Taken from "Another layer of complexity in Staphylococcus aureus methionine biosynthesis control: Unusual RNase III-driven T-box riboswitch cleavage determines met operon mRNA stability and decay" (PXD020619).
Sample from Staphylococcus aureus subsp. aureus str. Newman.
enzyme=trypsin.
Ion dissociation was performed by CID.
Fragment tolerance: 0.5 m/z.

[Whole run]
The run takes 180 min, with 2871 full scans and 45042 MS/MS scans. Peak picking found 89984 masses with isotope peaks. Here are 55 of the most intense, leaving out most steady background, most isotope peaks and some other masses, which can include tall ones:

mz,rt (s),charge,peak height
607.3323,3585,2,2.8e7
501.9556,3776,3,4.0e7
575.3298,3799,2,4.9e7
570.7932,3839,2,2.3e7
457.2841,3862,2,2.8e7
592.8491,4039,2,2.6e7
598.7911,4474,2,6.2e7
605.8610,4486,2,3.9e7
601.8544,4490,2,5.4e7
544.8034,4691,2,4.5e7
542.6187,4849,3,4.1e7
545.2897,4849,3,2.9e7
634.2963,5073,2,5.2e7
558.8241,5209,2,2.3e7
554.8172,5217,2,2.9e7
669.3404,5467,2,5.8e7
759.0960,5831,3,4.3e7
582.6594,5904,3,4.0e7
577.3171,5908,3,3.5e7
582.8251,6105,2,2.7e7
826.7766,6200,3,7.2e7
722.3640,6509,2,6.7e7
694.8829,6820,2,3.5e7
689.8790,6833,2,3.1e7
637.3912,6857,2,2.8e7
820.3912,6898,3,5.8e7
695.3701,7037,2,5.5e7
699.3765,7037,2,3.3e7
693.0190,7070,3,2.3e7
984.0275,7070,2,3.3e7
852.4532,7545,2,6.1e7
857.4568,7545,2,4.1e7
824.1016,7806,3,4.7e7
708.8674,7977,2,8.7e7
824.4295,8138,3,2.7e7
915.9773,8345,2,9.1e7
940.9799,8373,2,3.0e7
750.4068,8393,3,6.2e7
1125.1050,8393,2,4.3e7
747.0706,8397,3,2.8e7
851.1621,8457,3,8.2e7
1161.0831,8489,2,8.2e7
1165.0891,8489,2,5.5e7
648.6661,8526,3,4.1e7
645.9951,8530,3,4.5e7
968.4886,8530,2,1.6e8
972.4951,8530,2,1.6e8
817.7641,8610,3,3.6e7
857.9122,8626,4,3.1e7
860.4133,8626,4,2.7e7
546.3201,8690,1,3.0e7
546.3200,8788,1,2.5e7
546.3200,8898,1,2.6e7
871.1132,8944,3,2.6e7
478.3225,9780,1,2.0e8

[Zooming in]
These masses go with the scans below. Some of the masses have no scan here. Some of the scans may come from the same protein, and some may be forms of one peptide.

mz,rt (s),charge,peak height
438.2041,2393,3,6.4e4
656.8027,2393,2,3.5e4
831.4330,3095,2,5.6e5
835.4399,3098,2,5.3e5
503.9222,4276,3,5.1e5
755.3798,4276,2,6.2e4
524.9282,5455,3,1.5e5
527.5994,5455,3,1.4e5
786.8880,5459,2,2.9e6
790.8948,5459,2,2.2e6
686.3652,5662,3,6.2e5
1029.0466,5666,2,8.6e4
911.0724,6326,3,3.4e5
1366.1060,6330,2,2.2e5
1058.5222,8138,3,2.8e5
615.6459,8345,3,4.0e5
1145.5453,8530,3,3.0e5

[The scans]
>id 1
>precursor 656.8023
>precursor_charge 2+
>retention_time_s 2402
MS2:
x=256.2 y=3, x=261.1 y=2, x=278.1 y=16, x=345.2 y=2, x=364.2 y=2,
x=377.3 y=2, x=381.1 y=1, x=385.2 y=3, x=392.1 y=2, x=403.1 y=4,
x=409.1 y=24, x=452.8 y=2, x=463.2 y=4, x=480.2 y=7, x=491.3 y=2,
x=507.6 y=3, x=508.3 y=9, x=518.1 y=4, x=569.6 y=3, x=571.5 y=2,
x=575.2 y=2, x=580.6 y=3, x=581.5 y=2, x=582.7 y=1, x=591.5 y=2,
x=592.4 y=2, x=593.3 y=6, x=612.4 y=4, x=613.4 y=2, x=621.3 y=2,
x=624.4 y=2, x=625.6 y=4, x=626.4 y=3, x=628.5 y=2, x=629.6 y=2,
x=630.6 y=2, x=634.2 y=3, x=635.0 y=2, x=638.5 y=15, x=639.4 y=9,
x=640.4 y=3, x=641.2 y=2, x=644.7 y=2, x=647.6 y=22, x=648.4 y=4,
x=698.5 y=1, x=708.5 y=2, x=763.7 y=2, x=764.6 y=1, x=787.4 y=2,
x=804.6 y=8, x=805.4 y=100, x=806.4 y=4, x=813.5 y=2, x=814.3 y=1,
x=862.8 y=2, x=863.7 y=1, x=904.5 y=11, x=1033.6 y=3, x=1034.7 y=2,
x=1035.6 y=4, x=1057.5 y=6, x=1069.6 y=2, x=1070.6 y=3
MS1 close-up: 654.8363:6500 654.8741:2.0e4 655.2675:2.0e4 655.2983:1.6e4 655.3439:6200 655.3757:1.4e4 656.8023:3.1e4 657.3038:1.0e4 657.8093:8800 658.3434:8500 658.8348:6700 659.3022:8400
Leading candidate: YNMVPDHAEAR(+10) [99%]
Peaks accounted for: 256.2 [y2] | 278.1 [b2] | 385.2 [y3] | 409.1 [b3] | 452.8 [y8^2] | 480.2 [a4] | 508.3 [b4] | 593.3 [y5] | 647.6 [prec-H2O^2] | 787.4 [y7-H2O] | 805.4 [y7] | 806.4 [y7 isotope] | 904.5 [y8] | 1035.6 [y9] | 1057.5 [b9]

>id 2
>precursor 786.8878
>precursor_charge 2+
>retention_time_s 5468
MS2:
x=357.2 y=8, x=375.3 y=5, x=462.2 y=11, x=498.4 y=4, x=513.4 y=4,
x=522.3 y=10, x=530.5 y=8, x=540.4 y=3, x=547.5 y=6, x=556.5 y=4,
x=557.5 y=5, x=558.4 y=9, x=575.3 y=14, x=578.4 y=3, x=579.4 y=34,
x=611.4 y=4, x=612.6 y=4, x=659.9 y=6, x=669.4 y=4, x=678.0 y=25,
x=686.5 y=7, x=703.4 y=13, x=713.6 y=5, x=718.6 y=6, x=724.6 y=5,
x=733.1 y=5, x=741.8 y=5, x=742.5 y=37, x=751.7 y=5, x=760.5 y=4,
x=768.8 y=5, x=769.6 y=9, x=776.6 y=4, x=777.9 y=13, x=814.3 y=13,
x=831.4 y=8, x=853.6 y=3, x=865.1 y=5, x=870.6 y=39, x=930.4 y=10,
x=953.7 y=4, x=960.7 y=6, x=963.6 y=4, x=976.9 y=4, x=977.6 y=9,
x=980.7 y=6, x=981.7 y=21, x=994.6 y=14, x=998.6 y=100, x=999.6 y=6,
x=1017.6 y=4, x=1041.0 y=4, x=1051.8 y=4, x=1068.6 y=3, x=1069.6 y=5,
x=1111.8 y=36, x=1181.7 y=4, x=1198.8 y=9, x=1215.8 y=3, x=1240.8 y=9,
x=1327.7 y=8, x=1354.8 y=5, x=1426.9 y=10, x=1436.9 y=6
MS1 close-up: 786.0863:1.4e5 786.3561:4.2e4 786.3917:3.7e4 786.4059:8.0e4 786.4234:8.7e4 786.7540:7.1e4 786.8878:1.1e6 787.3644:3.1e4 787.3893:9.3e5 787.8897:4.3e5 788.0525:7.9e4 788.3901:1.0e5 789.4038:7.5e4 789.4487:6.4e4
Leading candidate: FANEIQQYGFEVK [99%]
Peaks accounted for: 357.2 [y3-H2O] | 375.3 [y3] | 462.2 [b4] | 522.3 [y4] | 556.5 [y9^2] | 557.5 [b5-H2O] | 558.4 [b5-NH3] | 575.3 [b5] | 579.4 [y5] | 678.0 [y11^2] | 686.5 [b6-NH3] | 703.4 [b6] | 713.6 [y12^2] | 742.5 [y6] | 777.9 [prec-H2O^2] | 814.3 [b7-NH3] | 831.4 [b7] | 853.6 [y7-NH3] | 870.6 [y7] | 977.6 [b8-NH3] | 981.7 [y8-NH3] | 994.6 [b8] | 998.6 [y8] | 999.6 [y8 isotope] | 1111.8 [y9] | 1181.7 [b10-NH3] | 1198.8 [b10] | 1240.8 [y10] | 1327.7 [b11] | 1354.8 [y11] | 1426.9 [b12]

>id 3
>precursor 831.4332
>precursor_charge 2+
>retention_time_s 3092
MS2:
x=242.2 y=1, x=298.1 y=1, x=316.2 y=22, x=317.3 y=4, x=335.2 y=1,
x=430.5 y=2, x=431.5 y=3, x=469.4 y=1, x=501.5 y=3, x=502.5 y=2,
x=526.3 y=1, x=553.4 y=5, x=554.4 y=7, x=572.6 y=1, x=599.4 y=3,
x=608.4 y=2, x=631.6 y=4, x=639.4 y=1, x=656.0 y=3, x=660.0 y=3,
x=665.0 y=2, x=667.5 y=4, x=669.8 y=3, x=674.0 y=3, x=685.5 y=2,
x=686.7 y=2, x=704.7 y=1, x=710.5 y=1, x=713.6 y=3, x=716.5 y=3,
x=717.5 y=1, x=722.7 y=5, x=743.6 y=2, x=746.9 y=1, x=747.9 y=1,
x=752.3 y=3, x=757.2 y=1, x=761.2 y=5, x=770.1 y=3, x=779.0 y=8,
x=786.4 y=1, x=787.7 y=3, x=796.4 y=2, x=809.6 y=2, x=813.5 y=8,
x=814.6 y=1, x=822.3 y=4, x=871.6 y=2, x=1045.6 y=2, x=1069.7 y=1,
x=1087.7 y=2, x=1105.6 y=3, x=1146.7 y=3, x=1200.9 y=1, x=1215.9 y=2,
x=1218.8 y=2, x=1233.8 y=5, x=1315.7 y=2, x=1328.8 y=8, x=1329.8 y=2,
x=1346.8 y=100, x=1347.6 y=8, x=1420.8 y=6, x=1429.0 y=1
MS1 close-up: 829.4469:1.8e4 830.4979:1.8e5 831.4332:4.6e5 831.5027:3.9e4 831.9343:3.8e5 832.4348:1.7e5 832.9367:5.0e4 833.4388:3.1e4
Leading candidate: IKPSNETTSSTSIPIS [99%]
Peaks accounted for: 316.2 [y3] | 599.4 [y6-H2O] | 779.0 [b15^2] | 871.6 [b8] | 1146.7 [b11] | 1215.9 [b12-H2O] | 1233.8 [b12] | 1328.8 [b13-H2O] | 1346.8 [b13] | 1347.6 [b13 isotope] | 1420.8 [y14]

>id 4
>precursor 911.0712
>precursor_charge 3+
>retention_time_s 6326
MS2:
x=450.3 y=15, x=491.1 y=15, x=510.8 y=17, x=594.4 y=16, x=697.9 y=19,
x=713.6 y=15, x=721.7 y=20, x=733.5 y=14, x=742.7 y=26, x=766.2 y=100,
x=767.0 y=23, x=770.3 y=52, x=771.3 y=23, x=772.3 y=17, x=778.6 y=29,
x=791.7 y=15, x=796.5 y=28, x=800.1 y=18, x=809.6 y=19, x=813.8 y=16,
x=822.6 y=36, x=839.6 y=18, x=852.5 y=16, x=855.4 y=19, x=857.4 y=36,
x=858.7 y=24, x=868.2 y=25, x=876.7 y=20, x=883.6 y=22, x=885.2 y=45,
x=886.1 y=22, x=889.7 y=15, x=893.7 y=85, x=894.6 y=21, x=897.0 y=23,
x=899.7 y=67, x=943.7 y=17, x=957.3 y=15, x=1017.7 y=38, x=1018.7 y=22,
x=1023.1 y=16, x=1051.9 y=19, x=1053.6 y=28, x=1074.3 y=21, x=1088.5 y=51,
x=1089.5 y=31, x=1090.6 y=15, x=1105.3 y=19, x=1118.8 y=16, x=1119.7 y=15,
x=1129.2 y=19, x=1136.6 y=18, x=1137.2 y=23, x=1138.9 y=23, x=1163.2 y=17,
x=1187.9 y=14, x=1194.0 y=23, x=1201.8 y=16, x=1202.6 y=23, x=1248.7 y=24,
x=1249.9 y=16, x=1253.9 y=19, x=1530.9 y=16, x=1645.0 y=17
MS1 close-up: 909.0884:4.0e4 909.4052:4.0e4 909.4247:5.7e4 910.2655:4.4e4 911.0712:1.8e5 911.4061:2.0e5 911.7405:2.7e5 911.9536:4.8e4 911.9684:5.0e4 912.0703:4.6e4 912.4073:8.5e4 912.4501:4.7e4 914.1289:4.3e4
Leading candidate: QSLMGGGFQIDNPNAIASC(cam)GC(cam)GSSFR [90%]
Peaks accounted for: 713.6 [y6] | 742.7 [y14^2] | 766.2 [b15^2] | 770.3 [y7] | 771.3 [y7 isotope] | 778.6 [b8] | 822.6 [b16^2] | 1017.7 [y9] | 1018.7 [y9 isotope] | 1088.5 [y10] | 1089.5 [y10 isotope] | 1118.8 [b22^2] | 1136.6 [y22^2] | 1201.8 [y11] | 1248.7 [b12] | 1249.9 [b12 isotope] | 1530.9 [b15]

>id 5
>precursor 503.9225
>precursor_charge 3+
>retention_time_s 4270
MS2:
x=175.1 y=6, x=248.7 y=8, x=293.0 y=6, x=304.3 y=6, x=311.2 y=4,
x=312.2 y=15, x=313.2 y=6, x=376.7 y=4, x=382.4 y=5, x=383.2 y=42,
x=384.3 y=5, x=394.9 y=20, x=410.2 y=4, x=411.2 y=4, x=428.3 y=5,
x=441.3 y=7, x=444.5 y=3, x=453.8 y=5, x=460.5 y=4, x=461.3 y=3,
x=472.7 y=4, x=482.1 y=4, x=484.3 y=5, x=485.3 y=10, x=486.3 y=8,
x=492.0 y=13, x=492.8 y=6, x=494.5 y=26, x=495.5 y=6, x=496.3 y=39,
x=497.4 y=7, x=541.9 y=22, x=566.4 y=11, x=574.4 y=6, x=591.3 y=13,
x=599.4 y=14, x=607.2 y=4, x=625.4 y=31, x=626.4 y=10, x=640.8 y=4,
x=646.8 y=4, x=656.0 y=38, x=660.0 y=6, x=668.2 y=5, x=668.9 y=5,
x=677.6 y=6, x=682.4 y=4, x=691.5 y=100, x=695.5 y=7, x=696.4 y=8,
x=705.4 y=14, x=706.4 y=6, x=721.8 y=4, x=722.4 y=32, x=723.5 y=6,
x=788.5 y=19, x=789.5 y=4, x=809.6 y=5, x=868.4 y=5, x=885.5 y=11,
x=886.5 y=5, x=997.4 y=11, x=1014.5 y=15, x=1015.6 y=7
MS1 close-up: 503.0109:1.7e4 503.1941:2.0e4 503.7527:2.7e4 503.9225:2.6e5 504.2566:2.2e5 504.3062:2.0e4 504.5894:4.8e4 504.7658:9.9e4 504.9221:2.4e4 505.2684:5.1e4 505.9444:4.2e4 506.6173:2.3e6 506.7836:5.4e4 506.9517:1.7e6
Leading candidate: KALDYMYEIAHR [99%]
Peaks accounted for: 175.1 [y1] | 248.7 [y4^2] | 312.2 [y2] | 383.2 [y3] | 384.3 [y3 isotope] | 394.9 [y6^2] | 428.3 [b4] | 460.5 [y7^2] | 496.3 [y4] | 497.4 [y4 isotope] | 541.9 [y8^2] | 574.4 [b5-NH3] | 591.3 [b5] | 599.4 [y9^2] | 625.4 [y5] | 626.4 [y5 isotope] | 656.0 [y10^2] | 691.5 [y11^2] | 705.4 [b6-NH3] | 706.4 [b6-NH3 isotope] | 722.4 [b6] | 723.5 [b6 isotope] | 788.5 [y6] | 789.5 [y6 isotope] | 885.5 [b7] | 886.5 [b7 isotope] | 1014.5 [b8] | 1015.6 [b8 isotope]

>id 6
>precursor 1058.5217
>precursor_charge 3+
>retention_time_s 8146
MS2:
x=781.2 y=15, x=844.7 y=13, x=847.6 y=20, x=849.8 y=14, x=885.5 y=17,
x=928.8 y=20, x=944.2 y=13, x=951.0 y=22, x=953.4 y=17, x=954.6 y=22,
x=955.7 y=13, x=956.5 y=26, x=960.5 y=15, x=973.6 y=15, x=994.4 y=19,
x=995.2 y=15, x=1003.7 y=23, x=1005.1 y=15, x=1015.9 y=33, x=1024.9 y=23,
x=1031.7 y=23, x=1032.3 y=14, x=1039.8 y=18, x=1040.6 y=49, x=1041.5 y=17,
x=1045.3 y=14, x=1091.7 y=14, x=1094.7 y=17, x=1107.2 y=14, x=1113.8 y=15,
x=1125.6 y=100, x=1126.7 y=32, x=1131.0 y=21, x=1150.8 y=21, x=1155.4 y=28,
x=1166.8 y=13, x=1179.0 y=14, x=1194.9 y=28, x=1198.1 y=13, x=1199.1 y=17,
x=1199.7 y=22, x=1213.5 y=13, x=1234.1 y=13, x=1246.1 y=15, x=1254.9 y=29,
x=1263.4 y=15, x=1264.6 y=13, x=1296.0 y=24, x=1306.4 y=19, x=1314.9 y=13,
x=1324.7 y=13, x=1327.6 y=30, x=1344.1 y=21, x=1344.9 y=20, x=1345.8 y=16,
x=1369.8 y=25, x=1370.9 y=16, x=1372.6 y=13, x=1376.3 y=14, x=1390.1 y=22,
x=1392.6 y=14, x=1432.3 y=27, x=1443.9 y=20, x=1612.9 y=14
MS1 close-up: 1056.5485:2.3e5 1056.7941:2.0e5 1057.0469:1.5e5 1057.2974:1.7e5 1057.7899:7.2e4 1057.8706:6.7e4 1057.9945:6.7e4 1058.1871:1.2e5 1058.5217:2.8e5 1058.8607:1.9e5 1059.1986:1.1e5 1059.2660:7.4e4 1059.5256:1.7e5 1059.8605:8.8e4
Leading candidate: GITTFDLVQN(deam)KLTEDQDEPDYELITFK [35%]; alternatively GITTFDLVQ(deam)NKLTEDQDEPDYELITFK [10%]; alternatively GITTFDLVQNKLTEDQ(deam)DEPDYELITFK [5%]
Peaks accounted for, assuming the first: 847.6 [b8] | 960.5 [b17^2] | 1125.6 [y9] | 1126.7 [y9 isotope] | 1254.9 [y10] | 1369.8 [y11] | 1370.9 [y11 isotope] | 1612.9 [y13]

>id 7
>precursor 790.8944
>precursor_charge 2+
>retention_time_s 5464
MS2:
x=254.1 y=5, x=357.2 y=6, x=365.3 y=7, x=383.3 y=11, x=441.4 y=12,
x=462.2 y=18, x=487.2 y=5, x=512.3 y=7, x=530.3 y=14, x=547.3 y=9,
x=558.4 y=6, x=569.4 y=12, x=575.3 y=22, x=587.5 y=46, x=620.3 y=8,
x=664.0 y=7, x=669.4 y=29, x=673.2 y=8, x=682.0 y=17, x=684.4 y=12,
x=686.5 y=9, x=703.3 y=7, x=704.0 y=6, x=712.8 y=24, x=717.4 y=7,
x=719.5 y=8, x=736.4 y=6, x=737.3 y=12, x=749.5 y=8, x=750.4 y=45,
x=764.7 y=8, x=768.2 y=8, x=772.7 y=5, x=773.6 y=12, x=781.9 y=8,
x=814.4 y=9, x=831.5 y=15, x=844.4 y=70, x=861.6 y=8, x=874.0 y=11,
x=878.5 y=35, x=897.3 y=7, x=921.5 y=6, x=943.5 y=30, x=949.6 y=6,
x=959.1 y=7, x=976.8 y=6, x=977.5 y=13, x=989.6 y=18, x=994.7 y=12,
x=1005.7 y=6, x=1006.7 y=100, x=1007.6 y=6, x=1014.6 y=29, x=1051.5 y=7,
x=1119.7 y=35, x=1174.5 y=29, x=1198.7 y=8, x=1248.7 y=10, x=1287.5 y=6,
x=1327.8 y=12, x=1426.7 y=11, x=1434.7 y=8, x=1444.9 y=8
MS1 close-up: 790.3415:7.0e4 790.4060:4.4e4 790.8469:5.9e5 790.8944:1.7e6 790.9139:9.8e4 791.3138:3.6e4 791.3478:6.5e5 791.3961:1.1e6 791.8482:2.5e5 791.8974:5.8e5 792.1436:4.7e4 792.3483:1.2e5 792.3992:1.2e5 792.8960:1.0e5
Compared with scan 2, the neutral mass is about 8.01 Da heavier. The peaks in common include that scan's b4, b5, b6, b7, b8, b10, b11 and b12. Moved by the same mass: scan 2's y3 to 383.3, y4 to 530.3, y5 to 587.5, y6 to 750.4, y7 to 878.5.
Leading candidate: FANEIQQYGFEVK(+8) [99%]
Peaks accounted for: 254.1 [y2] | 365.3 [y3-H2O] | 383.3 [y3] | 462.2 [b4] | 512.3 [y4-H2O] | 530.3 [y4] | 547.3 [a5] | 558.4 [b5-NH3] | 569.4 [y5-H2O] | 575.3 [b5] | 587.5 [y5] | 682.0 [y11^2] | 703.3 [b6] | 717.4 [y12^2] | 750.4 [y6] | 781.9 [prec-H2O^2] | 814.4 [b7-NH3] | 831.5 [b7] | 878.5 [y7] | 977.5 [b8-NH3] | 989.6 [y8-NH3] | 994.7 [b8] | 1006.7 [y8] | 1007.6 [y8 isotope] | 1051.5 [b9] | 1119.7 [y9] | 1198.7 [b10] | 1248.7 [y10] | 1327.8 [b11] | 1426.7 [b12]

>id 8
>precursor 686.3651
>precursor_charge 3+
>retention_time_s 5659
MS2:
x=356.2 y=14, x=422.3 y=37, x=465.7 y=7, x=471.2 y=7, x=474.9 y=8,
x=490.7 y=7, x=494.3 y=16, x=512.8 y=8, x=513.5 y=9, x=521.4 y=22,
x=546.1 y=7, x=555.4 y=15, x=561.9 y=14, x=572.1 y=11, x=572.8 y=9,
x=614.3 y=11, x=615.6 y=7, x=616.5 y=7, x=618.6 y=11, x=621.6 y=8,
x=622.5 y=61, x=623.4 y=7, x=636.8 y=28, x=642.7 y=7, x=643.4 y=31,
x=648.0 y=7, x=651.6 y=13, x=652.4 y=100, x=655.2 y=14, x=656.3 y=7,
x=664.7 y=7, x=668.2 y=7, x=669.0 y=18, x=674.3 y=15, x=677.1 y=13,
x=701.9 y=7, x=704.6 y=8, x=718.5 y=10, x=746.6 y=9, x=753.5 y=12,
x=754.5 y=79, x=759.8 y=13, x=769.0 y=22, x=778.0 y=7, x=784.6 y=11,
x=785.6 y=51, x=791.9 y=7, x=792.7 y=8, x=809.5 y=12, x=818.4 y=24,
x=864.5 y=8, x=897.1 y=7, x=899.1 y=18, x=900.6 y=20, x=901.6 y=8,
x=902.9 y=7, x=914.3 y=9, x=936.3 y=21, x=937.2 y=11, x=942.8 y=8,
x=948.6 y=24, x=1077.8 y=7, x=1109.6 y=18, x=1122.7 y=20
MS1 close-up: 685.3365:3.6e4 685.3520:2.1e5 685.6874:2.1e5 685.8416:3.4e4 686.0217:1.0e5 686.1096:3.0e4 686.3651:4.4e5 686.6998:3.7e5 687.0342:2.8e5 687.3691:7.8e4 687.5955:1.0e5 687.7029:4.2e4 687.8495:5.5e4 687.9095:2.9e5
Leading candidate: FLK(+8)EEVPEEYYTVPLGK(+8) [99%]
Peaks accounted for: 422.3 [y4] | 474.9 [y8^2] | 521.4 [y5] | 555.4 [b9^2] | 622.5 [y6] | 623.4 [y6 isotope] | 636.8 [b10^2] | 643.4 [y11-H2O^2] | 652.4 [y11^2] | 701.9 [y12^2] | 718.5 [b11^2] | 754.5 [b6] | 769.0 [b12^2] | 785.6 [y7] | 809.5 [b13-H2O^2] | 818.4 [b13^2] | 899.1 [y15^2] | 948.6 [y8] | 1077.8 [y9] | 1109.6 [b9]

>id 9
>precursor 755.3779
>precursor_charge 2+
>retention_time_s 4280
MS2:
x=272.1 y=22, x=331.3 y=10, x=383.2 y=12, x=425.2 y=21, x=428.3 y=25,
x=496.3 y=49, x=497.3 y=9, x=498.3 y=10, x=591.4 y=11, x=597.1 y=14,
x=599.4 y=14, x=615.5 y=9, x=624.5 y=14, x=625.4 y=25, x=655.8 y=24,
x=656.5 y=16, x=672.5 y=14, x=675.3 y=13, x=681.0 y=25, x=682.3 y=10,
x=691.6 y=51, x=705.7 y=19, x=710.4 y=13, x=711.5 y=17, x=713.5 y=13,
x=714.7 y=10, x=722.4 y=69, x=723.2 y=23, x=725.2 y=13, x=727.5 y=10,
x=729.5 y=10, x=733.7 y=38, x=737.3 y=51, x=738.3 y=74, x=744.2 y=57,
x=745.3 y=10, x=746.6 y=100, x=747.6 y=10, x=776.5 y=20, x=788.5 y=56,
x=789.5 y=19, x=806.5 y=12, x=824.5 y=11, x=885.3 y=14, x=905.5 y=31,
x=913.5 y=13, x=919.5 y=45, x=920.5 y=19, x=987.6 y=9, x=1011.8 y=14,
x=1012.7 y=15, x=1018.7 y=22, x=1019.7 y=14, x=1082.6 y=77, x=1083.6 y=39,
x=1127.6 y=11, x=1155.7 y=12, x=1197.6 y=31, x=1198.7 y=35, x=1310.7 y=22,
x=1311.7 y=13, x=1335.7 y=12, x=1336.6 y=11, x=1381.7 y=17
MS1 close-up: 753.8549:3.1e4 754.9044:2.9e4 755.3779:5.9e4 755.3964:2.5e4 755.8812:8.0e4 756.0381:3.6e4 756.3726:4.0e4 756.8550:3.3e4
Same neutral mass as scan 5, in a different charge state and at about the same time. Recurring here: that scan's b5, b6, y3, y4, y5, y6, y9^2 and y11^2.
Leading candidate: KALDYMYEIAHR [99%]
Peaks accounted for: 383.2 [y3] | 428.3 [b4] | 496.3 [y4] | 497.3 [y4 isotope] | 591.4 [b5] | 599.4 [y9^2] | 625.4 [y5] | 691.6 [y11^2] | 722.4 [b6] | 723.2 [b6 isotope] | 746.6 [prec-H2O^2] | 788.5 [y6] | 789.5 [y6 isotope] | 919.5 [y7] | 920.5 [y7 isotope] | 1082.6 [y8] | 1083.6 [y8 isotope] | 1127.6 [b9] | 1197.6 [y9] | 1198.7 [b10] | 1310.7 [y10] | 1311.7 [y10 isotope] | 1335.7 [b11] | 1336.6 [b11 isotope] | 1381.7 [y11]

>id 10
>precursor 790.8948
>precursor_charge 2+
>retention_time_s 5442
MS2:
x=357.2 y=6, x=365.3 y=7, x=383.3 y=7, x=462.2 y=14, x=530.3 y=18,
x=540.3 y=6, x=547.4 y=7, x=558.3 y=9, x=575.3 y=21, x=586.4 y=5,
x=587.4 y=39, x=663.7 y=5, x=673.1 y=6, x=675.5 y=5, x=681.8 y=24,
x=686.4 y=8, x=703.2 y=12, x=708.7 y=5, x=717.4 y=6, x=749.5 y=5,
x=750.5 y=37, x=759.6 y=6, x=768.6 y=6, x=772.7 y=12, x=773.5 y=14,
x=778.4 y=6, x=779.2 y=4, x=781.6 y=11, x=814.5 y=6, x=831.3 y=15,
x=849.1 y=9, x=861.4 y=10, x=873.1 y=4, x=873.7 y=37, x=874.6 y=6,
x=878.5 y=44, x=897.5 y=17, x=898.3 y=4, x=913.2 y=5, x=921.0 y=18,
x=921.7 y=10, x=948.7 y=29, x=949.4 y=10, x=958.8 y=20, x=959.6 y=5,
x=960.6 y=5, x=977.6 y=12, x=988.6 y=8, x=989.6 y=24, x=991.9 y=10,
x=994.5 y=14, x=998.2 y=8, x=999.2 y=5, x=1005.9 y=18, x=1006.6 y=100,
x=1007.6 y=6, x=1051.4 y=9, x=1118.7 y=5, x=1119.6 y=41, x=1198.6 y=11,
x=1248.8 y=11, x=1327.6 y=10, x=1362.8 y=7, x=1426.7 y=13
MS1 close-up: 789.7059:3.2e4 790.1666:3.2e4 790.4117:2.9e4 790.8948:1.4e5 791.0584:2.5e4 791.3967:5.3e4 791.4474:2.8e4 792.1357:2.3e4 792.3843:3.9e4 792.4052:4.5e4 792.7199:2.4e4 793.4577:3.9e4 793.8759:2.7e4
The same precursor as scan 7 and at about the same time. Recurring here: that scan's y5, y6, y7, y8, y9, y10, y11^2 and y12^2.
Leading candidate: FANEIQQYGFEVK(+8) [99%]
Peaks accounted for: 365.3 [y3-H2O] | 383.3 [y3] | 462.2 [b4] | 530.3 [y4] | 547.4 [a5] | 558.3 [b5-NH3] | 575.3 [b5] | 587.4 [y5] | 681.8 [y11^2] | 686.4 [b6-NH3] | 717.4 [y12^2] | 750.5 [y6] | 814.5 [b7-NH3] | 831.3 [b7] | 861.4 [y7-NH3] | 878.5 [y7] | 977.6 [b8-NH3] | 989.6 [y8-NH3] | 994.5 [b8] | 1006.6 [y8] | 1007.6 [y8 isotope] | 1051.4 [b9] | 1119.6 [y9] | 1198.6 [b10] | 1248.8 [y10] | 1327.6 [b11] | 1362.8 [y11] | 1426.7 [b12]

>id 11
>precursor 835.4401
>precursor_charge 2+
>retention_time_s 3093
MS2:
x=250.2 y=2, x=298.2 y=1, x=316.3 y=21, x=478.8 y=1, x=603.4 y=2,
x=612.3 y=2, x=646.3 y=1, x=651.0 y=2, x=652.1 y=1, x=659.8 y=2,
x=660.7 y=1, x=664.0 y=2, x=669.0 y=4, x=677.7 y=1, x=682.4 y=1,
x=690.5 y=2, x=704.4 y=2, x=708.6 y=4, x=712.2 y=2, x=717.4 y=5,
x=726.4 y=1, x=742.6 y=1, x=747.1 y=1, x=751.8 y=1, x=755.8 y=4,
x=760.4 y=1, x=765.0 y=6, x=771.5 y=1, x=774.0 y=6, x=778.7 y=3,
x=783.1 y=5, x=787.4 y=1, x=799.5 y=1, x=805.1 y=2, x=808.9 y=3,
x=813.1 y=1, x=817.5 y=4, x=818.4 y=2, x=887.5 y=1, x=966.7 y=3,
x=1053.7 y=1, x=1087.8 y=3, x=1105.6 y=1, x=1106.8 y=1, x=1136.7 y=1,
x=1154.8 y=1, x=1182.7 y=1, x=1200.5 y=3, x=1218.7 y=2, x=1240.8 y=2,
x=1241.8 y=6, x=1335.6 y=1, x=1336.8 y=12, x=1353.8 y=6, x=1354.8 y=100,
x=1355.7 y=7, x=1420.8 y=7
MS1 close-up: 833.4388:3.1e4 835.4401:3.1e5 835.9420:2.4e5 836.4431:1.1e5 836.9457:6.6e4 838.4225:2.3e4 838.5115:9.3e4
Against scan 3, this peptide measures about 8.01 Da heavier. Shared peaks include scan 3's y3 and y14. Shifted by that mass, divided by the ion's charge: scan 3's b12 to 1241.8, b13 to 1354.8, b15^2 to 783.1.
Leading candidate: IK(+8)PSNETTSSTSIPIS [99%]
Peaks accounted for: 316.3 [y3] | 778.7 [b7] | 783.1 [b15^2] | 966.7 [b9] | 1218.7 [y12-H2O] | 1241.8 [b12] | 1336.8 [b13-H2O] | 1354.8 [b13] | 1355.7 [b13 isotope] | 1420.8 [y14]

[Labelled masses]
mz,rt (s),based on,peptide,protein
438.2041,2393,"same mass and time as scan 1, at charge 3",YNMVPDHAEAR(+10),SAV1751
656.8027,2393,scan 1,YNMVPDHAEAR(+10),SAV1751
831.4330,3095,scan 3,IKPSNETTSSTSIPIS,Small heat shock protein (A0A2X3WAT2)
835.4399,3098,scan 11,IK(+8)PSNETTSSTSIPIS,Small heat shock protein (A0A2X3WAT2)
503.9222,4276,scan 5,KALDYMYEIAHR,SAV1751
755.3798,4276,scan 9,KALDYMYEIAHR,SAV1751
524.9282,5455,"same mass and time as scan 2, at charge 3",FANEIQQYGFEVK,SAV1751
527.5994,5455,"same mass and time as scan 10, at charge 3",FANEIQQYGFEVK(+8),SAV1751
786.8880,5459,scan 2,FANEIQQYGFEVK,SAV1751
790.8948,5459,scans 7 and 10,FANEIQQYGFEVK(+8),SAV1751
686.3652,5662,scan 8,FLK(+8)EEVPEEYYTVPLGK(+8),Pyruvate dehydrogenase E1 component subunit beta (A0A0H3KGN6)
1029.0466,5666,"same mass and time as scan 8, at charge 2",FLK(+8)EEVPEEYYTVPLGK(+8),Pyruvate dehydrogenase E1 component subunit beta (A0A0H3KGN6)
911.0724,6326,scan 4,QSLMGGGFQIDNPNAIASC(cam)GC(cam)GSSFR,sufA
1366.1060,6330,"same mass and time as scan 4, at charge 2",QSLMGGGFQIDNPNAIASC(cam)GC(cam)GSSFR,sufA
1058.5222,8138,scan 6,GITTFDLVQN(deam)KLTEDQDEPDYELITFK (only a guess),"SAV1751, if the peptide is right"
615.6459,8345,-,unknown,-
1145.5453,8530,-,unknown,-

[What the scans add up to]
- Scans 1, 2, 5, 7, 9 and 10: 3 peptides of Putative dipeptidase SAV1751 (SAV1751, Q7A2R1). These scans cover residues 44-55, 215-225 and 364-376 of its 469 residues. Scan 6 may belong here too.